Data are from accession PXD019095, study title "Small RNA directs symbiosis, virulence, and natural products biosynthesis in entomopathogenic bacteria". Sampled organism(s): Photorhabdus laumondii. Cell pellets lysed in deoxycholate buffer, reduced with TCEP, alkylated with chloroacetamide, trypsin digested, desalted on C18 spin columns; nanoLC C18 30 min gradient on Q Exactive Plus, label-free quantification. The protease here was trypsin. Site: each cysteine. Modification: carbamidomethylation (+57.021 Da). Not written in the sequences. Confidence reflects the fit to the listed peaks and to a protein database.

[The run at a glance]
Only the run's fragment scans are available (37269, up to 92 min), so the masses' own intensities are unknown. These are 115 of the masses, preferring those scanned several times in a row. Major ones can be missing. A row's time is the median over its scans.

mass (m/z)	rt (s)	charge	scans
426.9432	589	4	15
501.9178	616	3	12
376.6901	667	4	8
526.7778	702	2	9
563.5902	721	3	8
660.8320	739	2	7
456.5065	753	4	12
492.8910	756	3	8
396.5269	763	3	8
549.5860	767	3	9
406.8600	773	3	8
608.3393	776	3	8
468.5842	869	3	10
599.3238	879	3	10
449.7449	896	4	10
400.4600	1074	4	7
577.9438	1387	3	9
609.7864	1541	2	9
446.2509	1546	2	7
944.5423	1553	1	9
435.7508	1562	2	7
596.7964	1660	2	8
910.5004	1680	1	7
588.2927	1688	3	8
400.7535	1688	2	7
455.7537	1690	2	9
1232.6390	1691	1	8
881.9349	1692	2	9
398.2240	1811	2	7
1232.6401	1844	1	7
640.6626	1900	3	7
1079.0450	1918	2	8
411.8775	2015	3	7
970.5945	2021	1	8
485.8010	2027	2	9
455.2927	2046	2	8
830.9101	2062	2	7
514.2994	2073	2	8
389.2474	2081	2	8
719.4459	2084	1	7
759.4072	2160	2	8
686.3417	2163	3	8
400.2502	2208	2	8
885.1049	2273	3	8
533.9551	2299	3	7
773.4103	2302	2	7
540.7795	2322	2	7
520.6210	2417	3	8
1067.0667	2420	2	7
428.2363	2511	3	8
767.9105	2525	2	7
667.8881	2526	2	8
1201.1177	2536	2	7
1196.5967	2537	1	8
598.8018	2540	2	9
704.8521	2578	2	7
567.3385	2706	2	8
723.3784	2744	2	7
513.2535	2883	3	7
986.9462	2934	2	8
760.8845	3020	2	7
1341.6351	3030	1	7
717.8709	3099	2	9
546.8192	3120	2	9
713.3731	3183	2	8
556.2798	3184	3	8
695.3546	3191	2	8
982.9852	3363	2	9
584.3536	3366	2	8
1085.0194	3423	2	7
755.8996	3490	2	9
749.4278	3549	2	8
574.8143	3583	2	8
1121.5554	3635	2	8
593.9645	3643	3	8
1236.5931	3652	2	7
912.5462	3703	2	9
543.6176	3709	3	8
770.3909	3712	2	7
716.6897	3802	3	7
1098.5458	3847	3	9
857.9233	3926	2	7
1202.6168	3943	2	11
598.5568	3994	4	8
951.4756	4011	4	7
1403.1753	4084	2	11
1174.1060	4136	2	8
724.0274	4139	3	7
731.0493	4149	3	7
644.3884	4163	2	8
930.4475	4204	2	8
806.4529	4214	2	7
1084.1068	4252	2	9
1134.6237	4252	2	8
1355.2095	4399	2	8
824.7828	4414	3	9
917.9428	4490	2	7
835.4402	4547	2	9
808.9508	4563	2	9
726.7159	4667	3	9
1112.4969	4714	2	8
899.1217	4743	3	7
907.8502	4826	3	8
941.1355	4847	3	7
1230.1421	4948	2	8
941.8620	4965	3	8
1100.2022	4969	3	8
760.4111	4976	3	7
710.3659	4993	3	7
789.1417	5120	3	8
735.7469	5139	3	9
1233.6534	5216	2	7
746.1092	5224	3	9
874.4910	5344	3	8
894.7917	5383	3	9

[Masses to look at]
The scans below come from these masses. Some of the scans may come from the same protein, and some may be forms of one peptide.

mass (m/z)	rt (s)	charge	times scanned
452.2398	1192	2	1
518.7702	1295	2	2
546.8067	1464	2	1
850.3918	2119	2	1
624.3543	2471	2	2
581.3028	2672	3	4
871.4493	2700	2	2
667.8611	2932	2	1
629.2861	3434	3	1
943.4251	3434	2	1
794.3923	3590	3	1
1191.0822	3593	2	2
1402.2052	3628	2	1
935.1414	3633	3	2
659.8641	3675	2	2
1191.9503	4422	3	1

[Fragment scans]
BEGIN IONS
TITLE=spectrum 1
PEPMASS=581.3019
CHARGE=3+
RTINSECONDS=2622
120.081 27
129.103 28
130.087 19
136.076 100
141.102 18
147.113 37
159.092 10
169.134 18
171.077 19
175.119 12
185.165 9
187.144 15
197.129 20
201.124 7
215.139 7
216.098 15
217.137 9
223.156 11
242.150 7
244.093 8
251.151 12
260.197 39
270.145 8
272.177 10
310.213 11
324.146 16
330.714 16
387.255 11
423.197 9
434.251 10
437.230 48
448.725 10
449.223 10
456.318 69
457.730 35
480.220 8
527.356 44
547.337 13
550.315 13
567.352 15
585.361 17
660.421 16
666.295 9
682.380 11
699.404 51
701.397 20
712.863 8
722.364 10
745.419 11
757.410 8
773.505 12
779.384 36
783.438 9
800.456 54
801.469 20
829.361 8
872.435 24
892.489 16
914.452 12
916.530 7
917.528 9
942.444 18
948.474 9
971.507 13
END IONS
Proposed sequence: IWHIGN(+0.98)GYTNEPVLK 95%
From: Succinylornithine transaminase (astC, Q7N2G7)
Interpreted peaks: 129.103 is y1-H2O | 130.087 is y1-NH3 | 136.076 is Y immonium | 147.113 is y1 | 159.092 is W immonium | 169.134 is internal-PV-CO | 197.129 is internal-PV | 216.098 is internal-TN | 223.156 is internal-HI-CO | 244.093 is internal-NE | 251.151 is internal-HI | 260.197 is y2 | 272.177 is a2 | 310.213 is internal-PVL | 324.146 is internal-WH | 423.197 is internal-HIGN(+0.98) | 437.230 is b3 | 456.318 is y4 | 550.315 is b4 | 567.352 is y5-H2O | 585.361 is y5 | 682.380 is y6-NH3 | 699.404 is y6 | 712.863 is y13-H2O^2 | 722.364 is b6 | 779.384 is b7 | 800.456 is y7 | 801.469 is y7 M+1 | 914.452 is a8 | 942.444 is b8

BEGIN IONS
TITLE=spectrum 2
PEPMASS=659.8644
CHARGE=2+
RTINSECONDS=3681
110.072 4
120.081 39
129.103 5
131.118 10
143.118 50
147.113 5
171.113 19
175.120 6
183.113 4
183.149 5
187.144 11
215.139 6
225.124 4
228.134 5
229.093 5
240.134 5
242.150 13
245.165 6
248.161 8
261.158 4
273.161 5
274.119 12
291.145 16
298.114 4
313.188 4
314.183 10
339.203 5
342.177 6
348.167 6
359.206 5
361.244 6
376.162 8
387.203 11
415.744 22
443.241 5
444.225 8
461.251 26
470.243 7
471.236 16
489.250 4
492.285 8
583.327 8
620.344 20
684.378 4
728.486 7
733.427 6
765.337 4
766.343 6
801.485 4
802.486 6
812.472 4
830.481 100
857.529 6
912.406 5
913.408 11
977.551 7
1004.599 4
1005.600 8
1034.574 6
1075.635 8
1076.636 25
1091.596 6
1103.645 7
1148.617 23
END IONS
Proposed sequence: GLGGGFPIGAMLTK 99%
From: Succinylornithine transaminase (astC, Q7N2G7)
Interpreted peaks: 120.081 is F immonium | 129.103 is y1-H2O | 143.118 is a2 | 147.113 is y1 | 171.113 is b2 | 187.144 is internal-LT-CO | 215.139 is internal-LT | 228.134 is b3 | 242.150 is internal-IGA | 248.161 is y2 | 314.183 is a5 | 339.203 is internal-PIGA | 342.177 is b5 | 361.244 is y3 | 415.744 is y8^2 | 461.251 is a6 | 470.243 is internal-PIGAM | 471.236 is b6-H2O | 489.250 is b6 | 492.285 is y4 | 583.327 is internal-PIGAML | 620.344 is y6 | 733.427 is y7 | 812.472 is y8-H2O | 830.481 is y8 | 977.551 is y9 | 1034.574 is y10 | 1091.596 is y11 | 1148.617 is y12

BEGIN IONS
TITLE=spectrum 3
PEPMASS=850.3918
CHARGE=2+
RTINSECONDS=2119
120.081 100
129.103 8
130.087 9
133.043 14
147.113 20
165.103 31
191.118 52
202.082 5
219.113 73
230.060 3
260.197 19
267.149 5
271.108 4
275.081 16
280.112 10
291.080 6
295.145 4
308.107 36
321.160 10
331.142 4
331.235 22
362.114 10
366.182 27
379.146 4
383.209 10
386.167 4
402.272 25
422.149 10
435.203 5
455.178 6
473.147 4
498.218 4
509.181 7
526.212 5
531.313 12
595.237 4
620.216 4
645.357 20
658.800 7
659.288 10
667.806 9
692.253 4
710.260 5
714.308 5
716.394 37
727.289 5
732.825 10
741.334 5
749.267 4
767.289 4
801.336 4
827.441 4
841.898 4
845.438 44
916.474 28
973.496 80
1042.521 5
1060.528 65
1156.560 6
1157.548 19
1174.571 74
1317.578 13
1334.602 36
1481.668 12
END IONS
Proposed sequence: AFFCNSGAEANEAALK 99%
From: Succinylornithine transaminase (astC, Q7N2G7)
Interpreted peaks: 120.081 is F immonium | 129.103 is y1-H2O | 130.087 is y1-NH3 | 133.043 is C(cam) immonium | 147.113 is y1 | 191.118 is a2 | 202.082 is internal-NS | 219.113 is b2 | 260.197 is y2 | 267.149 is internal-FF-CO | 275.081 is internal-CN | 280.112 is internal-FC-CO | 295.145 is internal-FF | 308.107 is internal-FC | 331.235 is y3 | 362.114 is internal-CNS | 366.182 is b3 | 386.167 is internal-AEAN | 402.272 is y4 | 422.149 is internal-FCN | 455.178 is internal-FFC | 498.218 is a4 | 509.181 is internal-FCNS | 526.212 is b4 | 531.313 is y5 | 645.357 is y6 | 658.800 is y13-H2O^2 | 659.288 is y13-NH3^2 | 667.806 is y13^2 | 710.260 is b6-NH3 | 716.394 is y7 | 727.289 is b6 | 732.825 is y14-NH3^2 | 741.334 is y14^2 | 767.289 is b7-NH3 | 845.438 is y8 | 916.474 is y9 | 973.496 is y10 | 1042.521 is y11-H2O | 1060.528 is y11 | 1156.560 is y12-H2O | 1157.548 is y12-NH3 | 1174.571 is y12 | 1317.578 is y13-NH3 | 1334.602 is y13 | 1481.668 is y14

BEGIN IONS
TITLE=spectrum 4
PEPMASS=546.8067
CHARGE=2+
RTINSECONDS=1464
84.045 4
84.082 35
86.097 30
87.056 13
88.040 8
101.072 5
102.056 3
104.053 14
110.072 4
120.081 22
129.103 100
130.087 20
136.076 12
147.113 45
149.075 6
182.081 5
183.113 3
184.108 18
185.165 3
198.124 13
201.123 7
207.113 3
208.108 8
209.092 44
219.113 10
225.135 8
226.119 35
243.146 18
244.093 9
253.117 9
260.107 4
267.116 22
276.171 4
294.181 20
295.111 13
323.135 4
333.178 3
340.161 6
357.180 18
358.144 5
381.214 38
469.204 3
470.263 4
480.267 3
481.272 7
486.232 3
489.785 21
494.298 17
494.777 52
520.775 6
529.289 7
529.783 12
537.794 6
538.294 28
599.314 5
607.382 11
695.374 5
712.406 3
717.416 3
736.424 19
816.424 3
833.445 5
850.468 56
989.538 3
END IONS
Proposed sequence: NKNEIISFK 99%
From: Succinylornithine transaminase (astC, Q7N2G7)
Interpreted peaks: 84.045 is E-H2O immonium | 84.082 is K-NH3 immonium | 86.097 is L/I immonium | 87.056 is a1 | 102.056 is E immonium | 120.081 is F immonium | 129.103 is y1-H2O | 130.087 is y1-NH3 | 147.113 is y1 | 183.113 is internal-IS-H2O | 201.123 is internal-IS | 225.135 is b2-H2O | 226.119 is b2-NH3 | 243.146 is b2 | 244.093 is internal-NE | 276.171 is y2-H2O | 294.181 is y2 | 340.161 is b3-NH3 | 357.180 is internal-NEI | 381.214 is y3 | 469.204 is b4-NH3 | 470.263 is internal-NEII | 481.272 is y8-NH3^2 | 486.232 is b4 | 489.785 is y8^2 | 494.298 is y4 | 538.294 is parent-NH3^2 | 599.314 is b5 | 607.382 is y5 | 695.374 is b6-NH3 | 712.406 is b6 | 736.424 is y6 | 833.445 is y7-NH3 | 850.468 is y7

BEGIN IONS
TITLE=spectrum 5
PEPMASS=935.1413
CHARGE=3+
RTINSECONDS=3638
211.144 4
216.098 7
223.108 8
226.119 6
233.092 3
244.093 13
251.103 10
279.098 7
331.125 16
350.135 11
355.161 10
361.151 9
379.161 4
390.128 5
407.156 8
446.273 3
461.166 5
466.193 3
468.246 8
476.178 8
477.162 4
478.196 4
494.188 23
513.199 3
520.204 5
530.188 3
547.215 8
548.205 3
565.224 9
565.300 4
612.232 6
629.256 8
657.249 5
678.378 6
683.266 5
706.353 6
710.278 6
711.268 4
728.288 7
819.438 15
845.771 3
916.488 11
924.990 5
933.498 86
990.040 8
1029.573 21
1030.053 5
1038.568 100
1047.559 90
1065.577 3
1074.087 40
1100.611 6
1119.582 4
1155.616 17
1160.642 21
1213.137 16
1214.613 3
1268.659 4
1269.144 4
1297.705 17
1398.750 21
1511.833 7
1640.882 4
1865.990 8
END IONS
Proposed sequence: YSQDYAPLPQEITHLPYNNLSAIR 99%
From: Succinylornithine transaminase (astC, Q7N2G7)
Interpreted peaks: 211.144 is internal-PL | 216.098 is internal-SQ | 223.108 is a2 | 226.119 is internal-PQ | 233.092 is b2-H2O | 244.093 is internal-QD | 251.103 is b2 | 279.098 is internal-DY | 331.125 is internal-SQD | 350.135 is internal-DYA | 355.161 is internal-PQE | 361.151 is b3-H2O | 379.161 is b3 | 407.156 is internal-QDY | 446.273 is y4 | 466.193 is a4 | 468.246 is internal-LPQE | 476.178 is b4-H2O | 477.162 is b4-NH3 | 478.196 is internal-QDYA | 494.188 is b4 | 565.300 is internal-PLPQE | 629.256 is a5 | 657.249 is b5 | 678.378 is internal-PLPQEI | 706.353 is internal-PQEITH | 710.278 is b6-H2O | 711.268 is b6-NH3 | 728.288 is b6 | 924.990 is y16-NH3^2 | 933.498 is y16^2 | 990.040 is y17^2 | 1030.053 is y18-NH3^2 | 1038.568 is y18^2 | 1047.559 is y9 | 1065.577 is y19-NH3^2 | 1074.087 is y19^2 | 1155.616 is y20^2 | 1160.642 is y10 | 1213.137 is y21^2 | 1297.705 is y11 | 1398.750 is y12 | 1511.833 is y13 | 1640.882 is y14 | 1865.990 is y16

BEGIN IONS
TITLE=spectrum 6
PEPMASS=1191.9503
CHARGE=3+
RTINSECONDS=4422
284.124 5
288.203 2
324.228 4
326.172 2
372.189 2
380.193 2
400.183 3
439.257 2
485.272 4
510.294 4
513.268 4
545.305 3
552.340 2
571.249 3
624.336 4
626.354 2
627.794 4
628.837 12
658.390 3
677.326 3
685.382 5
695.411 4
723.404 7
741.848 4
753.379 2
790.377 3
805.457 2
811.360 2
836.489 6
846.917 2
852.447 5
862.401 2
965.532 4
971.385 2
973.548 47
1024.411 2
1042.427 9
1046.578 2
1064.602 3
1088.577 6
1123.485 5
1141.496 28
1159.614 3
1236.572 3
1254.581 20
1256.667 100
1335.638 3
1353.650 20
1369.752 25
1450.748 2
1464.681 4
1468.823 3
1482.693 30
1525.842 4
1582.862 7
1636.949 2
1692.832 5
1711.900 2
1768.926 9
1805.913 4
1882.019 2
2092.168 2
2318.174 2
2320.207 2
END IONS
Proposed sequence: EHISENTCAVIVEPIIGEGGVIPADPAFLQELR 99%
From: Succinylornithine transaminase (astC, Q7N2G7)
Interpreted peaks: 284.124 is internal-PAD | 288.203 is y2 | 324.228 is internal-PII | 326.172 is internal-VEP | 380.193 is b3 | 439.257 is internal-IVEP | 510.294 is internal-PIIGE | 545.305 is y4 | 571.249 is b10^2 | 627.794 is b11^2 | 628.837 is y11^2 | 658.390 is y5 | 677.326 is b12^2 | 685.382 is y12^2 | 741.848 is b13^2 | 790.377 is b14^2 | 805.457 is y6 | 811.360 is b7 | 846.917 is b15^2 | 971.385 is b8 | 973.548 is y8 | 1024.411 is b9-H2O | 1042.427 is b9 | 1046.578 is y20^2 | 1088.577 is y9 | 1123.485 is b10-H2O | 1141.496 is b10 | 1159.614 is y10 | 1236.572 is b11-H2O | 1254.581 is b11 | 1256.667 is y11 | 1335.638 is b12-H2O | 1353.650 is b12 | 1369.752 is y12 | 1464.681 is b13-H2O | 1468.823 is y13 | 1482.693 is b13 | 1525.842 is y14 | 1582.862 is y15 | 1692.832 is b15 | 1711.900 is y16 | 1768.926 is y17 | 1805.913 is b16 | 1882.019 is y18 | 2318.174 is b22

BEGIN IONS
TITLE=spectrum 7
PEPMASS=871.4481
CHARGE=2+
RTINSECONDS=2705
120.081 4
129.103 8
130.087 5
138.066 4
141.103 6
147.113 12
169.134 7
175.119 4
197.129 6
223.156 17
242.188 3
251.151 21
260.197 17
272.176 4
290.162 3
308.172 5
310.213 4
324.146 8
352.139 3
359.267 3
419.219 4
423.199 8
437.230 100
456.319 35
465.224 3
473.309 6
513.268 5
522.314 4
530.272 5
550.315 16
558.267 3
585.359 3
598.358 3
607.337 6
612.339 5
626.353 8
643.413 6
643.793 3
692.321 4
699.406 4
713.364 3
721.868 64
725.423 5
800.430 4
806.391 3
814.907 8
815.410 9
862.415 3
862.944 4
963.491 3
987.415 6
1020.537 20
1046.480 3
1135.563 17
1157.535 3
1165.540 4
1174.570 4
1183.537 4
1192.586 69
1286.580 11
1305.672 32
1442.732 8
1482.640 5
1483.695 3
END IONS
The same neutral mass as scan 1, in a different charge state. Recurring here: that scan's b3, b4, y1, y2, y4, y5 and y6.
Proposed sequence: IWHIGN(+0.98)GYTNEPVLK 99%
From: Succinylornithine transaminase (astC, Q7N2G7)
Interpreted peaks: 129.103 is y1-H2O | 130.087 is y1-NH3 | 147.113 is y1 | 169.134 is internal-PV-CO | 197.129 is internal-PV | 223.156 is internal-HI-CO | 242.188 is y2-H2O | 251.151 is internal-HI | 260.197 is y2 | 272.176 is a2 | 308.172 is internal-HIG | 310.213 is internal-PVL | 324.146 is internal-WH | 359.267 is y3 | 419.219 is b3-H2O | 423.199 is internal-HIGN(+0.98) | 437.230 is b3 | 456.319 is y4 | 522.314 is a4 | 550.315 is b4 | 585.359 is y5 | 607.337 is b5 | 643.793 is b11^2 | 692.321 is b12^2 | 699.406 is y6 | 721.868 is y13^2 | 806.391 is y14-NH3^2 | 814.907 is y14^2 | 815.410 is y14^2 M+1 | 862.944 is parent-NH3^2 | 1020.537 is y9 | 1135.563 is y10 | 1157.535 is b10 | 1174.570 is y11-H2O | 1192.586 is y11 | 1286.580 is b11 | 1305.672 is y12 | 1442.732 is y13

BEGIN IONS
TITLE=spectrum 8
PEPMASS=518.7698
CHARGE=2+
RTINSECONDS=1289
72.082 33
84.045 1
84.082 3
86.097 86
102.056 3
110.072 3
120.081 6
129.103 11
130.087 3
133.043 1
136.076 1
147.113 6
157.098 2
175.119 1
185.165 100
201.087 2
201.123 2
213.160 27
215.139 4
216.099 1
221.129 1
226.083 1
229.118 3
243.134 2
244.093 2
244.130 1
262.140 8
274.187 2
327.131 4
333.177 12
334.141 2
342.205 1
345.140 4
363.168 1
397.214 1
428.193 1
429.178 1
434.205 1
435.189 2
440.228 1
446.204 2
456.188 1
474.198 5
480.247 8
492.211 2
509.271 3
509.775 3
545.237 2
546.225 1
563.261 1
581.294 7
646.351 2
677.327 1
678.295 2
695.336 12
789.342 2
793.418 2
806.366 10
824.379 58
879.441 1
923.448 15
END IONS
Proposed sequence: LVENTFADK 99%
From: Succinylornithine transaminase (astC, Q7N2G7)
Interpreted peaks: 72.082 is V immonium | 84.045 is E-H2O immonium | 84.082 is K-NH3 immonium | 86.097 is L/I immonium | 102.056 is E immonium | 120.081 is F immonium | 129.103 is y1-H2O | 130.087 is y1-NH3 | 147.113 is y1 | 185.165 is a2 | 201.123 is internal-VE-CO | 213.160 is b2 | 216.099 is internal-NT | 226.083 is internal-EN-H2O | 229.118 is internal-VE | 244.093 is internal-EN | 244.130 is y2-H2O | 262.140 is y2 | 327.131 is internal-ENT-H2O | 333.177 is y3 | 334.141 is internal-FAD | 342.205 is b3 | 345.140 is internal-ENT | 363.168 is internal-NTF | 434.205 is internal-NTFA | 435.189 is internal-TFAD | 480.247 is y4 | 492.211 is internal-ENTF | 581.294 is y5 | 677.327 is y6-H2O | 695.336 is y6 | 806.366 is y7-H2O | 824.379 is y7 | 923.448 is y8

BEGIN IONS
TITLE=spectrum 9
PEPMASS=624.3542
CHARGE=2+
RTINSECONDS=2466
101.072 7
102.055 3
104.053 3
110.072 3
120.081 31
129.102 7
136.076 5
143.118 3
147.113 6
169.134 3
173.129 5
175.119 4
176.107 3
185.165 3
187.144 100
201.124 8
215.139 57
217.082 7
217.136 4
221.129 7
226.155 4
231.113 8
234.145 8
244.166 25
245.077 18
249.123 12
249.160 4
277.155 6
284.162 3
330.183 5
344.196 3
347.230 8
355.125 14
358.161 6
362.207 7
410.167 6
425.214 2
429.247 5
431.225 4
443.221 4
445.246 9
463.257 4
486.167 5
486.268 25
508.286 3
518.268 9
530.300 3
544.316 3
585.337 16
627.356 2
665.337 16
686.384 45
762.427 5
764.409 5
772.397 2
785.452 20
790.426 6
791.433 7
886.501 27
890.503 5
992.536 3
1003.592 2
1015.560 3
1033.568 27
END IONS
Proposed sequence: TLFTVTVGGQPK 99%
From: Succinylornithine transaminase (astC, Q7N2G7)
Interpreted peaks: 101.072 is Q immonium | 120.081 is F immonium | 129.102 is y1-H2O | 147.113 is y1 | 173.129 is internal-TV-CO | 187.144 is a2 | 201.124 is internal-TV | 215.139 is b2 | 221.129 is internal-FT-CO | 226.155 is y2-H2O | 231.113 is internal-FT-H2O | 244.166 is y2 | 249.123 is internal-FT | 344.196 is b3-H2O | 362.207 is b3 | 429.247 is y4 | 445.246 is b4-H2O | 463.257 is b4 | 486.268 is y5 | 508.286 is y10-H2O^2 | 544.316 is b5-H2O | 585.337 is y6 | 686.384 is y7 | 785.452 is y8 | 886.501 is y9 | 1015.560 is y10-H2O | 1033.568 is y10

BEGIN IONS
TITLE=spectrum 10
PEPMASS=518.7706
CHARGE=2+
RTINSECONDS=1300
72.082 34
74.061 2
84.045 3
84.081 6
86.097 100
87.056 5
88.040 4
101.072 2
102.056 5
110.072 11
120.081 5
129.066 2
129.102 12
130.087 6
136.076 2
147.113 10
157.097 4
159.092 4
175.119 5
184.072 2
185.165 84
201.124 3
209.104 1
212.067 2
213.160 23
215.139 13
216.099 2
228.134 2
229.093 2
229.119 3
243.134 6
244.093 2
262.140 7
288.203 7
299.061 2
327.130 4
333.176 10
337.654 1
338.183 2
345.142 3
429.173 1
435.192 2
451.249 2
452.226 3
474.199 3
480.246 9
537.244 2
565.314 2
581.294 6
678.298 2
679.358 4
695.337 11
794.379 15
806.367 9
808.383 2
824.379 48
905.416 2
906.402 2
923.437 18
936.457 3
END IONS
Same precursor as scan 8 and at about the same time. The peaks in common include scan 8's b2, y1, y2, y3, y4, y5, y6 and y7.
Proposed sequence: LVENTFADK 99%
From: Succinylornithine transaminase (astC, Q7N2G7)
Interpreted peaks: 72.082 is V immonium | 74.061 is T immonium | 84.045 is E-H2O immonium | 84.081 is K-NH3 immonium | 86.097 is L/I immonium | 87.056 is N immonium | 88.040 is D immonium | 102.056 is E immonium | 120.081 is F immonium | 129.102 is y1-H2O | 130.087 is y1-NH3 | 147.113 is y1 | 185.165 is a2 | 201.124 is internal-VE-CO | 213.160 is b2 | 216.099 is internal-NT | 229.119 is internal-VE | 244.093 is internal-EN | 262.140 is y2 | 327.130 is internal-ENT-H2O | 333.176 is y3 | 345.142 is internal-ENT | 435.192 is internal-TFAD | 480.246 is y4 | 581.294 is y5 | 695.337 is y6 | 806.367 is y7-H2O | 824.379 is y7

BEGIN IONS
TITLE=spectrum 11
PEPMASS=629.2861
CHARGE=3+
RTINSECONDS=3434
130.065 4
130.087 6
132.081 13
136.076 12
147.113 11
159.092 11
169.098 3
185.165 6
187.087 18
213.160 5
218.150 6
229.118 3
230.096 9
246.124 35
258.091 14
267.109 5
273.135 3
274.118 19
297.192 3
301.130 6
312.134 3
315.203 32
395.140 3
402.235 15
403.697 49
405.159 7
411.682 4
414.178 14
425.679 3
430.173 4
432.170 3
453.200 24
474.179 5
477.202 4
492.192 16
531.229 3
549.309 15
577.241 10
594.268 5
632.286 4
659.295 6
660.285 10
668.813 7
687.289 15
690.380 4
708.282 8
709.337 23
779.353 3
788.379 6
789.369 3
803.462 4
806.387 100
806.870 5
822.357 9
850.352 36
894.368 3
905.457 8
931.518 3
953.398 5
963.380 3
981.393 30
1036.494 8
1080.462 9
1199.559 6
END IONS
Proposed sequence: SWFEHYMVPCFSPAK 99%
From: Succinylornithine transaminase (astC, Q7N2G7)
Interpreted peaks: 130.087 is y1-NH3 | 136.076 is Y immonium | 147.113 is y1 | 159.092 is W immonium | 169.098 is internal-PA | 218.150 is y2 | 230.096 is internal-PC-CO | 246.124 is a2 | 258.091 is internal-PC | 267.109 is internal-EH | 273.135 is internal-HY-CO | 274.118 is b2 | 297.192 is y3-H2O | 301.130 is internal-HY | 315.203 is y3 | 395.140 is internal-CFS | 402.235 is y4 | 403.697 is y7^2 | 405.159 is internal-PCF | 414.178 is internal-FEH | 425.679 is b6^2 | 430.173 is internal-EHY | 432.170 is internal-HYM | 492.192 is internal-PCFS | 549.309 is y5 | 577.241 is internal-FEHY | 659.295 is a5 | 660.285 is internal-PCFSPA | 668.813 is y11^2 | 687.289 is b5 | 709.337 is y6 | 788.379 is y7-H2O | 806.387 is y7 | 806.870 is y13^2 | 822.357 is a6 | 850.352 is b6 | 905.457 is y8 | 953.398 is a7 | 963.380 is b7-H2O | 981.393 is b7 | 1036.494 is y9 | 1080.462 is b8 | 1199.559 is y10

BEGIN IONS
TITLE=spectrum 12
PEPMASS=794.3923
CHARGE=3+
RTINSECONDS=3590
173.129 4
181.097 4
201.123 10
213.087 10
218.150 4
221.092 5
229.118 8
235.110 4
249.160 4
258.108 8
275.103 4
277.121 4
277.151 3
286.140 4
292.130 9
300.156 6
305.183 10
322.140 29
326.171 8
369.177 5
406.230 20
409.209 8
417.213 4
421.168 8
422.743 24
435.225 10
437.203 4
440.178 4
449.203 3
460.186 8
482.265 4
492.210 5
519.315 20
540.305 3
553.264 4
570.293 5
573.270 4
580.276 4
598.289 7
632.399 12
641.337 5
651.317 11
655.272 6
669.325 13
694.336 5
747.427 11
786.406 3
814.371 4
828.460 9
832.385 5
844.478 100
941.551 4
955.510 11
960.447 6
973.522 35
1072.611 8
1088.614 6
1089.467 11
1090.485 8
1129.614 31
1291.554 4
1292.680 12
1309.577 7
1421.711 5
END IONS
Proposed sequence: TGYLYAYQEYGVEPDILTSAK 99%
From: Succinylornithine transaminase (astC, Q7N2G7)
Interpreted peaks: 201.123 is y2-NH3 | 213.087 is internal-PD | 218.150 is y2 | 221.092 is internal-GY | 229.118 is internal-VE | 235.110 is internal-YA | 249.160 is internal-YL-CO | 258.108 is internal-QE | 277.151 is internal-YL | 286.140 is internal-GVE | 292.130 is internal-YQ | 305.183 is y3 | 322.140 is b3 | 326.171 is internal-VEP | 406.230 is y4 | 417.213 is b4-H2O | 421.168 is internal-YQE | 422.743 is y8^2 | 435.225 is b4 | 449.203 is internal-EYGV | 492.210 is internal-AYQE | 519.315 is y5 | 540.305 is internal-PDILT | 570.293 is a5 | 580.276 is b5-H2O | 598.289 is b5 | 632.399 is y6 | 641.337 is a6 | 651.317 is b6-H2O | 669.325 is b6 | 747.427 is y7 | 814.371 is b7-H2O | 832.385 is b7 | 844.478 is y8 | 955.510 is y9-H2O | 960.447 is b8 | 973.522 is y9 | 1129.614 is y11 | 1292.680 is y12 | 1309.577 is b11 | 1421.711 is y13

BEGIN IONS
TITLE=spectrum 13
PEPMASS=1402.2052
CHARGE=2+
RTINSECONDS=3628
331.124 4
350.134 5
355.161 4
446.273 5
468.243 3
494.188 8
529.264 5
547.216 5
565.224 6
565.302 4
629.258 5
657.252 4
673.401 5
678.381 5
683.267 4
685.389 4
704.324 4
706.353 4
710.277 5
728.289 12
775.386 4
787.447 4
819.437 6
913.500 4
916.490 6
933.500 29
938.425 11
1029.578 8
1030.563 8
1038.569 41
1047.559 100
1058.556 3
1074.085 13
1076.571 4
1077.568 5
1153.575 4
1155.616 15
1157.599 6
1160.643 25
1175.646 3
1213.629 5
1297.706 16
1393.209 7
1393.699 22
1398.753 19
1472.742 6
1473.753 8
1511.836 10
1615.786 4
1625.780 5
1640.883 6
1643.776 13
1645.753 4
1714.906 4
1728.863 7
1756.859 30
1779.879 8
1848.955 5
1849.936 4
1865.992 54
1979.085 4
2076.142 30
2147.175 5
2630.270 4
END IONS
The same neutral mass as scan 5, at another charge and at about the same time. Shared peaks include that scan's y12, y13, y14, y16, y16^2, y18^2, y19^2 and y20^2.
Proposed sequence: YSQDYAPLPQEITHLPYNNLSAIR 99%
From: Succinylornithine transaminase (astC, Q7N2G7)
Interpreted peaks: 331.124 is internal-SQD | 350.134 is internal-DYA | 355.161 is internal-PQE | 446.273 is y4 | 468.243 is internal-LPQE | 494.188 is b4 | 565.302 is internal-PLPQE | 629.258 is a5 | 657.252 is b5 | 673.401 is y6 | 678.381 is internal-PLPQEI | 706.353 is internal-PQEITH | 710.277 is b6-H2O | 728.289 is b6 | 787.447 is y7 | 933.500 is y16^2 | 938.425 is b8 | 1038.569 is y18^2 | 1047.559 is y9 | 1074.085 is y19^2 | 1155.616 is y20^2 | 1160.643 is y10 | 1297.706 is y11 | 1393.209 is parent-H2O^2 | 1393.699 is parent-NH3^2 | 1398.753 is y12 | 1511.836 is y13 | 1615.786 is a14 | 1625.780 is b14-H2O | 1640.883 is y14 | 1643.776 is b14 | 1728.863 is a15 | 1756.859 is b15 | 1848.955 is y16-NH3 | 1849.936 is y16-NH3 M+1 | 1865.992 is y16 | 1979.085 is y17 | 2076.142 is y18 | 2147.175 is y19

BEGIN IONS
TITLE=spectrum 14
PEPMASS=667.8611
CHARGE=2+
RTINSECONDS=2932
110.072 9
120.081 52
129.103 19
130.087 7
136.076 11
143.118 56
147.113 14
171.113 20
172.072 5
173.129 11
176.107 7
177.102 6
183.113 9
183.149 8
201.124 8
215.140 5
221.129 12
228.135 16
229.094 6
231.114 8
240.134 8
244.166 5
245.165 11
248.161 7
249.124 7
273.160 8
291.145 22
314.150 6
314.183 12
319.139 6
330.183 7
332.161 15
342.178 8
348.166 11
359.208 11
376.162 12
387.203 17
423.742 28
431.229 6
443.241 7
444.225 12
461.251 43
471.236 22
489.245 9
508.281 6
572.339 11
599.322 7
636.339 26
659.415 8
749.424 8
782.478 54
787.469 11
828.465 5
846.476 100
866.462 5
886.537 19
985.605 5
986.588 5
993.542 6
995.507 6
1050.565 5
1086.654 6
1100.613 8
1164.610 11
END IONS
Relative to scan 2, this peptide measures about 15.99 Da heavier. The peaks in common include that scan's b2, b3, b5, b6, y1 and y2. Moved by the same mass, divided by the ion's charge: that scan's y4 to 508.281, y6 to 636.339, y7 to 749.424, y8 to 846.476, y8^2 to 423.742.
Proposed sequence: GLGGGFPIGAM(+15.99)LTK 99%
From: Succinylornithine transaminase (astC, Q7N2G7)
Interpreted peaks: 120.081 is F immonium | 129.103 is y1-H2O | 130.087 is y1-NH3 | 143.118 is a2 | 147.113 is y1 | 171.113 is b2 | 172.072 is internal-GGG | 215.140 is internal-LT | 228.135 is b3 | 248.161 is y2 | 314.183 is a5 | 319.139 is internal-GGGF | 332.161 is internal-AM(+15.99)L | 342.178 is b5 | 423.742 is y8^2 | 461.251 is a6 | 471.236 is b6-H2O | 489.245 is b6 | 508.281 is y4 | 572.339 is y6-CH4SO | 599.322 is internal-PIGAM(+15.99)L | 636.339 is y6 | 749.424 is y7 | 782.478 is y8-CH4SO | 828.465 is y8-H2O | 846.476 is y8 | 993.542 is y9 | 1050.565 is y10 | 1100.613 is y12-CH4SO | 1164.610 is y12

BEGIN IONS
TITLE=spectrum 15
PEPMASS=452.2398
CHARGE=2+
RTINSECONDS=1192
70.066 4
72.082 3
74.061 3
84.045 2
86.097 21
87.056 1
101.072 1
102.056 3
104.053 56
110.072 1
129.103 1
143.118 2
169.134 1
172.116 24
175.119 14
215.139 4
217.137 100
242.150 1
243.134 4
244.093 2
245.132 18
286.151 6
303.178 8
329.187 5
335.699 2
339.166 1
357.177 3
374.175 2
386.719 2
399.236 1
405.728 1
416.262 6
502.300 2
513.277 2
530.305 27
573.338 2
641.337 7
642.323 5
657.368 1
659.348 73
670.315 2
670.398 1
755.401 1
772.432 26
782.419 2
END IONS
Proposed sequence: MLENIQR 99%
From: Succinylornithine transaminase (astC, Q7N2G7)
Interpreted peaks: 84.045 is E-H2O immonium | 86.097 is L/I immonium | 87.056 is N immonium | 101.072 is Q immonium | 102.056 is E immonium | 104.053 is M immonium | 175.119 is y1 | 215.139 is internal-LE-CO | 217.137 is a2 | 242.150 is internal-IQ | 243.134 is internal-LE | 244.093 is internal-EN | 245.132 is b2 | 286.151 is y2-NH3 | 303.178 is y2 | 339.166 is internal-LEN-H2O | 357.177 is internal-LEN | 374.175 is b3 | 386.719 is y6^2 | 399.236 is y3-NH3 | 416.262 is y3 | 513.277 is y4-NH3 | 530.305 is y4 | 641.337 is y5-H2O | 642.323 is y5-NH3 | 659.348 is y5 | 755.401 is y6-NH3 | 772.432 is y6

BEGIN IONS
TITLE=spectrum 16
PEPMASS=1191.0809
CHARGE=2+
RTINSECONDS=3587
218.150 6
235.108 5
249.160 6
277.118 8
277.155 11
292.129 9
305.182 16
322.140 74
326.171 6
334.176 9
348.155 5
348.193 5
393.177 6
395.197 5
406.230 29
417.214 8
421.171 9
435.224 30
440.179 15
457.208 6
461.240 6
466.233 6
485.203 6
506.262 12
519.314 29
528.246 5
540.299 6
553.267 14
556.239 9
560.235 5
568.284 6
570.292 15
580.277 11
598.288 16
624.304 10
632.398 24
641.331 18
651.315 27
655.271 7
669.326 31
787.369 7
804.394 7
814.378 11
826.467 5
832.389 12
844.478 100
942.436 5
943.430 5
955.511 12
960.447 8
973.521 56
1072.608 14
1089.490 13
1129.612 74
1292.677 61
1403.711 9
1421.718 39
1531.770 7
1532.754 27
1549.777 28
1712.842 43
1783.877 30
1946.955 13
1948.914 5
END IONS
The same neutral mass as scan 12, in a different charge state and at about the same time. Shared peaks include that scan's y4, y5, y6, y8, y9, y11, y12 and y13.
Proposed sequence: TGYLYAYQEYGVEPDILTSAK 99%
From: Succinylornithine transaminase (astC, Q7N2G7)
Interpreted peaks: 218.150 is y2 | 235.108 is internal-YA | 249.160 is internal-YL-CO | 277.155 is internal-YL | 292.129 is internal-YQ | 305.182 is y3 | 322.140 is b3 | 326.171 is internal-VEP | 334.176 is internal-GYL | 348.193 is internal-LYA | 406.230 is y4 | 417.214 is b4-H2O | 421.171 is internal-YQE | 435.224 is b4 | 519.314 is y5 | 540.299 is internal-PDILT | 570.292 is a5 | 580.277 is b5-H2O | 598.288 is b5 | 632.398 is y6 | 641.331 is a6 | 651.315 is b6-H2O | 669.326 is b6 | 804.394 is a7 | 814.378 is b7-H2O | 826.467 is y8-H2O | 832.389 is b7 | 844.478 is y8 | 942.436 is b8-H2O | 943.430 is b8-NH3 | 955.511 is y9-H2O | 960.447 is b8 | 973.521 is y9 | 1089.490 is b9 | 1129.612 is y11 | 1292.677 is y12 | 1403.711 is y13-H2O | 1421.718 is y13 | 1531.770 is y14-H2O | 1532.754 is y14-NH3 | 1549.777 is y14 | 1712.842 is y15 | 1783.877 is y16 | 1946.955 is y17

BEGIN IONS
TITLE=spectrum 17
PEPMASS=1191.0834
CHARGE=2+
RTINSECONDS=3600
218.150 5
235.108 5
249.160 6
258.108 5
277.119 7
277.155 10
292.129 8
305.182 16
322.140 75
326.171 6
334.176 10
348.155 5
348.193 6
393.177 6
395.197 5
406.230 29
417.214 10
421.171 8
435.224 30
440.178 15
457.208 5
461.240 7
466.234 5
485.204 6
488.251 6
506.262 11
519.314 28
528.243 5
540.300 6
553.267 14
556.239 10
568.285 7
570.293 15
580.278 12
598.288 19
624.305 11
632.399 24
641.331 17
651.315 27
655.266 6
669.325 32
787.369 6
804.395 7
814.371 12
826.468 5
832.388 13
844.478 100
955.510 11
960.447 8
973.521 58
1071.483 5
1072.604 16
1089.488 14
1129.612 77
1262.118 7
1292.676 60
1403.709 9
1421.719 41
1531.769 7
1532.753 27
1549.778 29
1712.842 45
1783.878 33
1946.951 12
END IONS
The same neutral mass as scan 12, in a different charge state and at about the same time. The peaks in common include scan 12's y4, y5, y6, y8, y9, y11, y12 and y13.
Proposed sequence: TGYLYAYQEYGVEPDILTSAK 99%
From: Succinylornithine transaminase (astC, Q7N2G7)
Interpreted peaks: 218.150 is y2 | 235.108 is internal-YA | 249.160 is internal-YL-CO | 258.108 is internal-QE | 277.155 is internal-YL | 292.129 is internal-YQ | 305.182 is y3 | 322.140 is b3 | 326.171 is internal-VEP | 334.176 is internal-GYL | 348.193 is internal-LYA | 406.230 is y4 | 417.214 is b4-H2O | 421.171 is internal-YQE | 435.224 is b4 | 519.314 is y5 | 540.300 is internal-PDILT | 570.293 is a5 | 580.278 is b5-H2O | 598.288 is b5 | 632.399 is y6 | 641.331 is a6 | 651.315 is b6-H2O | 669.325 is b6 | 804.395 is a7 | 814.371 is b7-H2O | 826.468 is y8-H2O | 832.388 is b7 | 844.478 is y8 | 955.510 is y9-H2O | 960.447 is b8 | 973.521 is y9 | 1071.483 is b9-H2O | 1089.488 is b9 | 1129.612 is y11 | 1292.676 is y12 | 1403.709 is y13-H2O | 1421.719 is y13 | 1531.769 is y14-H2O | 1532.753 is y14-NH3 | 1549.778 is y14 | 1712.842 is y15 | 1783.878 is y16 | 1946.951 is y17

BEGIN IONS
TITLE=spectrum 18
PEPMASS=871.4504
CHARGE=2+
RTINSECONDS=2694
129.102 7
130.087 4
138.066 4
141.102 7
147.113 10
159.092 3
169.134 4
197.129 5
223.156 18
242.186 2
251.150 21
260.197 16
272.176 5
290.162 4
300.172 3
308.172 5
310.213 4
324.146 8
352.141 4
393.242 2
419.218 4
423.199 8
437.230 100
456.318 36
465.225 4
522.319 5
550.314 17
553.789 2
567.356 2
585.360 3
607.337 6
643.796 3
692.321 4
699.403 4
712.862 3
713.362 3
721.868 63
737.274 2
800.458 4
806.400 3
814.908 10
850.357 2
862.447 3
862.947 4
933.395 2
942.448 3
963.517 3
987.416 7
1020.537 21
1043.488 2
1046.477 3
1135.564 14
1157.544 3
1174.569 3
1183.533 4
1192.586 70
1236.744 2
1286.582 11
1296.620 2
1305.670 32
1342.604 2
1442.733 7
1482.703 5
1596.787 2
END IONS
Same neutral mass as scan 1, in a different charge state. Recurring here: that scan's b4, b8, y1, y2, y4, y5, y6 and y7.
Proposed sequence: IWHIGN(+0.98)GYTNEPVLK 99%
From: Succinylornithine transaminase (astC, Q7N2G7)
Interpreted peaks: 129.102 is y1-H2O | 130.087 is y1-NH3 | 147.113 is y1 | 159.092 is W immonium | 169.134 is internal-PV-CO | 197.129 is internal-PV | 223.156 is internal-HI-CO | 242.186 is y2-H2O | 251.150 is internal-HI | 260.197 is y2 | 272.176 is a2 | 300.172 is b2 | 308.172 is internal-HIG | 310.213 is internal-PVL | 324.146 is internal-WH | 419.218 is b3-H2O | 423.199 is internal-HIGN(+0.98) | 437.230 is b3 | 456.318 is y4 | 522.319 is a4 | 550.314 is b4 | 567.356 is y5-H2O | 585.360 is y5 | 607.337 is b5 | 643.796 is b11^2 | 692.321 is b12^2 | 699.403 is y6 | 712.862 is y13-H2O^2 | 713.362 is y13-NH3^2 | 721.868 is y13^2 | 800.458 is y7 | 806.400 is y14-NH3^2 | 814.908 is y14^2 | 862.447 is parent-H2O^2 | 862.947 is parent-H2O^2 M+1 | 942.448 is b8 | 963.517 is y8 | 1020.537 is y9 | 1043.488 is b9 | 1135.564 is y10 | 1157.544 is b10 | 1174.569 is y11-H2O | 1192.586 is y11 | 1286.582 is b11 | 1305.670 is y12 | 1442.733 is y13 | 1482.703 is b13

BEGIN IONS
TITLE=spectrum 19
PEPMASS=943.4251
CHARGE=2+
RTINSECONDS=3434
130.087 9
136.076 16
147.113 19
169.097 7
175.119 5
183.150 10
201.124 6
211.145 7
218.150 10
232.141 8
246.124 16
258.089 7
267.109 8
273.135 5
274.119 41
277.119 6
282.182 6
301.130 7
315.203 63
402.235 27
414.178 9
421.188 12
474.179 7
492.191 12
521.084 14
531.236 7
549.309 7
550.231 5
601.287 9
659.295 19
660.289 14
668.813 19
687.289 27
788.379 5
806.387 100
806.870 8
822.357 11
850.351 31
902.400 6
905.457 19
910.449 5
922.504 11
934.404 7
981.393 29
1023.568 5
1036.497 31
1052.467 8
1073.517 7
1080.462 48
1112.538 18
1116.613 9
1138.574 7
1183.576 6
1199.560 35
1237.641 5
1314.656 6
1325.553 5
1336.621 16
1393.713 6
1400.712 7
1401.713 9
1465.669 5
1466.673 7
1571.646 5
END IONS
The same neutral mass as scan 11, in a different charge state and at about the same time. Recurring here: scan 11's y4, y5, y7, y8, y9, y10, y11^2 and y13^2.
Proposed sequence: SWFEHYMVPCFSPAK 99%
From: Succinylornithine transaminase (astC, Q7N2G7)
Interpreted peaks: 130.087 is y1-NH3 | 136.076 is Y immonium | 147.113 is y1 | 169.097 is internal-PA | 201.124 is y2-NH3 | 218.150 is y2 | 246.124 is a2 | 258.089 is internal-PC | 267.109 is internal-EH | 273.135 is internal-HY-CO | 274.119 is b2 | 277.119 is internal-FE | 301.130 is internal-HY | 315.203 is y3 | 402.235 is y4 | 414.178 is internal-FEH | 421.188 is b3 | 492.191 is internal-PCFS | 531.236 is internal-HYMV | 549.309 is y5 | 550.231 is b4 | 659.295 is a5 | 660.289 is internal-PCFSPA | 668.813 is y11^2 | 687.289 is b5 | 788.379 is y7-H2O | 806.387 is y7 | 806.870 is y13^2 | 822.357 is a6 | 850.351 is b6 | 905.457 is y8 | 981.393 is b7 | 1036.497 is y9 | 1052.467 is a8 | 1080.462 is b8 | 1199.560 is y10 | 1336.621 is y11 | 1465.669 is y12 | 1466.673 is y12 M+1 | 1571.646 is b12

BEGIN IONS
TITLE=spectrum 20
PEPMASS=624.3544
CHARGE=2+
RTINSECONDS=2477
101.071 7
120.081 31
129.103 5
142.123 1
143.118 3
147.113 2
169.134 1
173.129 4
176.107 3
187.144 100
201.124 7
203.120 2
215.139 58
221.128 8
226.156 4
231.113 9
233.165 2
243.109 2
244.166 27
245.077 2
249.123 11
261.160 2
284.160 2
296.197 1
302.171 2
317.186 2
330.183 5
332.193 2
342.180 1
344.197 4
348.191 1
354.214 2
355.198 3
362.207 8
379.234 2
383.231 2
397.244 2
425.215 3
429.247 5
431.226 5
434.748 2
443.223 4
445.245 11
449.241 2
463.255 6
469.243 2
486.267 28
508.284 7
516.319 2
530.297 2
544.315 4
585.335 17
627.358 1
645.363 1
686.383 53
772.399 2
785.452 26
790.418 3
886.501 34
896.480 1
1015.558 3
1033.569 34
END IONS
The same precursor as scan 9 and at about the same time. Shared peaks include scan 9's y2, y4, y5, y6, y7, y8, y9 and y10.
Proposed sequence: TLFTVTVGGQPK 99%
From: Succinylornithine transaminase (astC, Q7N2G7)
Interpreted peaks: 101.071 is Q immonium | 120.081 is F immonium | 129.103 is y1-H2O | 147.113 is y1 | 173.129 is internal-TV-CO | 187.144 is a2 | 201.124 is internal-TV | 215.139 is b2 | 221.128 is internal-FT-CO | 226.156 is y2-H2O | 231.113 is internal-FT-H2O | 233.165 is internal-LF-CO | 243.109 is internal-GGQ | 244.166 is y2 | 249.123 is internal-FT | 261.160 is internal-LF | 284.160 is internal-TVT-H2O | 302.171 is internal-TVT | 330.183 is internal-FTV-H2O | 342.180 is internal-VGGQ | 344.197 is b3-H2O | 348.191 is internal-FTV | 354.214 is y3-H2O | 355.198 is y3-NH3 | 362.207 is b3 | 429.247 is y4 | 434.748 is y9-H2O^2 | 445.245 is b4-H2O | 449.241 is internal-FTVT | 463.255 is b4 | 469.243 is y5-NH3 | 486.267 is y5 | 508.284 is y10-H2O^2 | 544.315 is b5-H2O | 585.335 is y6 | 645.363 is b6-H2O | 686.383 is y7 | 785.452 is y8 | 886.501 is y9 | 1015.558 is y10-H2O | 1033.569 is y10

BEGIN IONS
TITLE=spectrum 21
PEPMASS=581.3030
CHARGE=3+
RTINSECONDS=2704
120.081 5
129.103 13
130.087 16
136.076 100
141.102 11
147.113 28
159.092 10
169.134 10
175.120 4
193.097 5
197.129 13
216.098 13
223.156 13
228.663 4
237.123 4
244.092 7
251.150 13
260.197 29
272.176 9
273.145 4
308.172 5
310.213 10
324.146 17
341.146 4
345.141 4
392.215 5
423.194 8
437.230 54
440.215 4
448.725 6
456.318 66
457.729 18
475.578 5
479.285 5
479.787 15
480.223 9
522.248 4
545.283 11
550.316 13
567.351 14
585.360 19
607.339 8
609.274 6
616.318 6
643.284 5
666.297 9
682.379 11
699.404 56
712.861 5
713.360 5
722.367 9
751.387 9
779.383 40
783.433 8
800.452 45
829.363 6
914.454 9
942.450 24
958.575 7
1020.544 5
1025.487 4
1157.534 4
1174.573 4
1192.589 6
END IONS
The same neutral mass as scan 18, at another charge and at about the same time. Shared peaks include that scan's y1, y2, y4, y5, y6, y7, y9 and y11.
Proposed sequence: IWHIGN(+0.98)GYTNEPVLK 98%
From: Succinylornithine transaminase (astC, Q7N2G7)
Interpreted peaks: 129.103 is y1-H2O | 130.087 is y1-NH3 | 136.076 is Y immonium | 147.113 is y1 | 159.092 is W immonium | 169.134 is internal-PV-CO | 197.129 is internal-PV | 216.098 is internal-TN | 223.156 is internal-HI-CO | 228.663 is y4^2 | 244.092 is internal-NE | 251.150 is internal-HI | 260.197 is y2 | 272.176 is a2 | 308.172 is internal-HIG | 310.213 is internal-PVL | 324.146 is internal-WH | 341.146 is internal-NEP | 345.141 is internal-TNE | 392.215 is y7-NH3^2 | 423.194 is internal-HIGN(+0.98) | 437.230 is b3 | 440.215 is internal-NEPV | 456.318 is y4 | 522.248 is b9^2 | 550.316 is b4 | 567.351 is y5-H2O | 585.360 is y5 | 607.339 is b5 | 682.379 is y6-NH3 | 699.404 is y6 | 712.861 is y13-H2O^2 | 713.360 is y13-NH3^2 | 722.367 is b6 | 751.387 is a7 | 779.383 is b7 | 800.452 is y7 | 914.454 is a8 | 942.450 is b8 | 1020.544 is y9 | 1025.487 is b9-H2O | 1157.534 is b10 | 1174.573 is y11-H2O | 1192.589 is y11

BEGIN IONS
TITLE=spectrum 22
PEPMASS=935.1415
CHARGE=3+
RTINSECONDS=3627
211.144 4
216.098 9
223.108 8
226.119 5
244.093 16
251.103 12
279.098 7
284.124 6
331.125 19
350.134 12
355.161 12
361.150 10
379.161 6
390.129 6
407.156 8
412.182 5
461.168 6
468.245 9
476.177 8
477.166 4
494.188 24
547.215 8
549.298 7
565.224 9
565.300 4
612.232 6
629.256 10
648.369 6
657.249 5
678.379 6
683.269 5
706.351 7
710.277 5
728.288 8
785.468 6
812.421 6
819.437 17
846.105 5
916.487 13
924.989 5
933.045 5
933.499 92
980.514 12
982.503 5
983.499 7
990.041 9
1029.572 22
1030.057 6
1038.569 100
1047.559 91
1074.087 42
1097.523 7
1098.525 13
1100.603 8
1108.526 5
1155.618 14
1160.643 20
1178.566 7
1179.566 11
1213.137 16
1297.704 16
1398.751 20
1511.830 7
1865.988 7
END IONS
Same precursor as scan 5 and at about the same time. Shared peaks include that scan's y13, y16, y16^2, y17^2, y18^2, y19^2, y20^2 and y21^2.
Proposed sequence: YSQDYAPLPQEITHLPYNNLSAIR 99%
From: Succinylornithine transaminase (astC, Q7N2G7)
Interpreted peaks: 211.144 is internal-PL | 216.098 is internal-SQ | 223.108 is a2 | 226.119 is internal-PQ | 244.093 is internal-QD | 251.103 is b2 | 279.098 is internal-DY | 331.125 is internal-SQD | 350.134 is internal-DYA | 355.161 is internal-PQE | 361.150 is b3-H2O | 379.161 is b3 | 407.156 is internal-QDY | 468.245 is internal-LPQE | 476.177 is b4-H2O | 477.166 is b4-NH3 | 494.188 is b4 | 565.300 is internal-PLPQE | 629.256 is a5 | 657.249 is b5 | 678.379 is internal-PLPQEI | 706.351 is internal-PQEITH | 710.277 is b6-H2O | 728.288 is b6 | 812.421 is y14-NH3^2 | 924.989 is y16-NH3^2 | 933.499 is y16^2 | 990.041 is y17^2 | 1030.057 is y18-NH3^2 | 1038.569 is y18^2 | 1047.559 is y9 | 1074.087 is y19^2 | 1155.618 is y20^2 | 1160.643 is y10 | 1179.566 is b20^2 | 1213.137 is y21^2 | 1297.704 is y11 | 1398.751 is y12 | 1511.830 is y13 | 1865.988 is y16
Likely co-fragmented peptide: FDGFVHSIGFAPADQLDGNYVSSVTR/3 at m/z 933.78, with 549.298 is y5 | 648.369 is y6 | 982.503 is y9 | 1097.523 is y10 | 1178.566 is b11

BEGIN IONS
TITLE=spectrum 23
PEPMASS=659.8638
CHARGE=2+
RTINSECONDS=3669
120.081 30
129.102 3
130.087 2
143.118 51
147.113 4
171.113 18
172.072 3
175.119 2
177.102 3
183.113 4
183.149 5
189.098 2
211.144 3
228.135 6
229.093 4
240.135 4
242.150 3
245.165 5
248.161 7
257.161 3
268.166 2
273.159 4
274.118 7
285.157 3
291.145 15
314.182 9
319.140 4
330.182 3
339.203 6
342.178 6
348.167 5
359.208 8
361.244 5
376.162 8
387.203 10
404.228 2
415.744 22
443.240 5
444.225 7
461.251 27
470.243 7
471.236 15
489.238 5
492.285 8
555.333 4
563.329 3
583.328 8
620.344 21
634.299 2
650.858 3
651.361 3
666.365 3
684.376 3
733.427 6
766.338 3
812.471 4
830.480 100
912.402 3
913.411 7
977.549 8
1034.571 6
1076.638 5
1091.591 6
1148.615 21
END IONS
Same precursor as scan 2 and at about the same time. Recurring here: scan 2's y6, y7, y8, y8^2, y9, y10, y11 and y12.
Proposed sequence: GLGGGFPIGAMLTK 99%
From: Succinylornithine transaminase (astC, Q7N2G7)
Interpreted peaks: 120.081 is F immonium | 129.102 is y1-H2O | 130.087 is y1-NH3 | 143.118 is a2 | 147.113 is y1 | 171.113 is b2 | 172.072 is internal-GGG | 183.149 is internal-PI-CO | 211.144 is internal-PI | 228.135 is b3 | 242.150 is internal-IGA | 248.161 is y2 | 257.161 is a4 | 268.166 is internal-PIG | 285.157 is b4 | 314.182 is a5 | 319.140 is internal-GGGF | 339.203 is internal-PIGA | 342.178 is b5 | 361.244 is y3 | 415.744 is y8^2 | 470.243 is internal-PIGAM | 471.236 is b6-H2O | 492.285 is y4 | 583.328 is internal-PIGAML | 620.344 is y6 | 650.858 is parent-H2O^2 | 651.361 is parent-H2O^2 M+1 | 733.427 is y7 | 812.471 is y8-H2O | 830.480 is y8 | 977.549 is y9 | 1034.571 is y10 | 1091.591 is y11 | 1148.615 is y12

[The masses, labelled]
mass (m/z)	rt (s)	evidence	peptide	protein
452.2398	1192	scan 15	MLENIQR	astC
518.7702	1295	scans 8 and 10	LVENTFADK	astC
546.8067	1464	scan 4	NKNEIISFK	astC
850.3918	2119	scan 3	AFFCNSGAEANEAALK	astC
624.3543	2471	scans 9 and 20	TLFTVTVGGQPK	astC
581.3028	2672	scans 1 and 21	IWHIGN(+0.98)GYTNEPVLK	astC
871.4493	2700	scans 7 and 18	IWHIGN(+0.98)GYTNEPVLK	astC
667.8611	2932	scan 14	GLGGGFPIGAM(+15.99)LTK	astC
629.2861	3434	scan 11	SWFEHYMVPCFSPAK	astC
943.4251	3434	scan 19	SWFEHYMVPCFSPAK	astC
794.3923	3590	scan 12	TGYLYAYQEYGVEPDILTSAK	astC
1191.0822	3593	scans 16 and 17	TGYLYAYQEYGVEPDILTSAK	astC
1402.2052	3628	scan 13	YSQDYAPLPQEITHLPYNNLSAIR	astC
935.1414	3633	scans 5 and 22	YSQDYAPLPQEITHLPYNNLSAIR	astC
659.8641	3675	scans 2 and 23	GLGGGFPIGAMLTK	astC
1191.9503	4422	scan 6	EHISENTCAVIVEPIIGEGGVIPADPAFLQELR	astC

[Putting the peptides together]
- Scans 1, 2, 3, 4, 5, 6, 7, 8, 9, 10, 11, 12, 13, 14, 15, 16, 17, 18, 19, 20, 21, 22 and 23: 11 peptides of Succinylornithine transaminase (astC, Q7N2G7). These scans cover residues 1-22, 71-85, 90-114, 127-135, 142-210 and 232-266 of its 402 residues.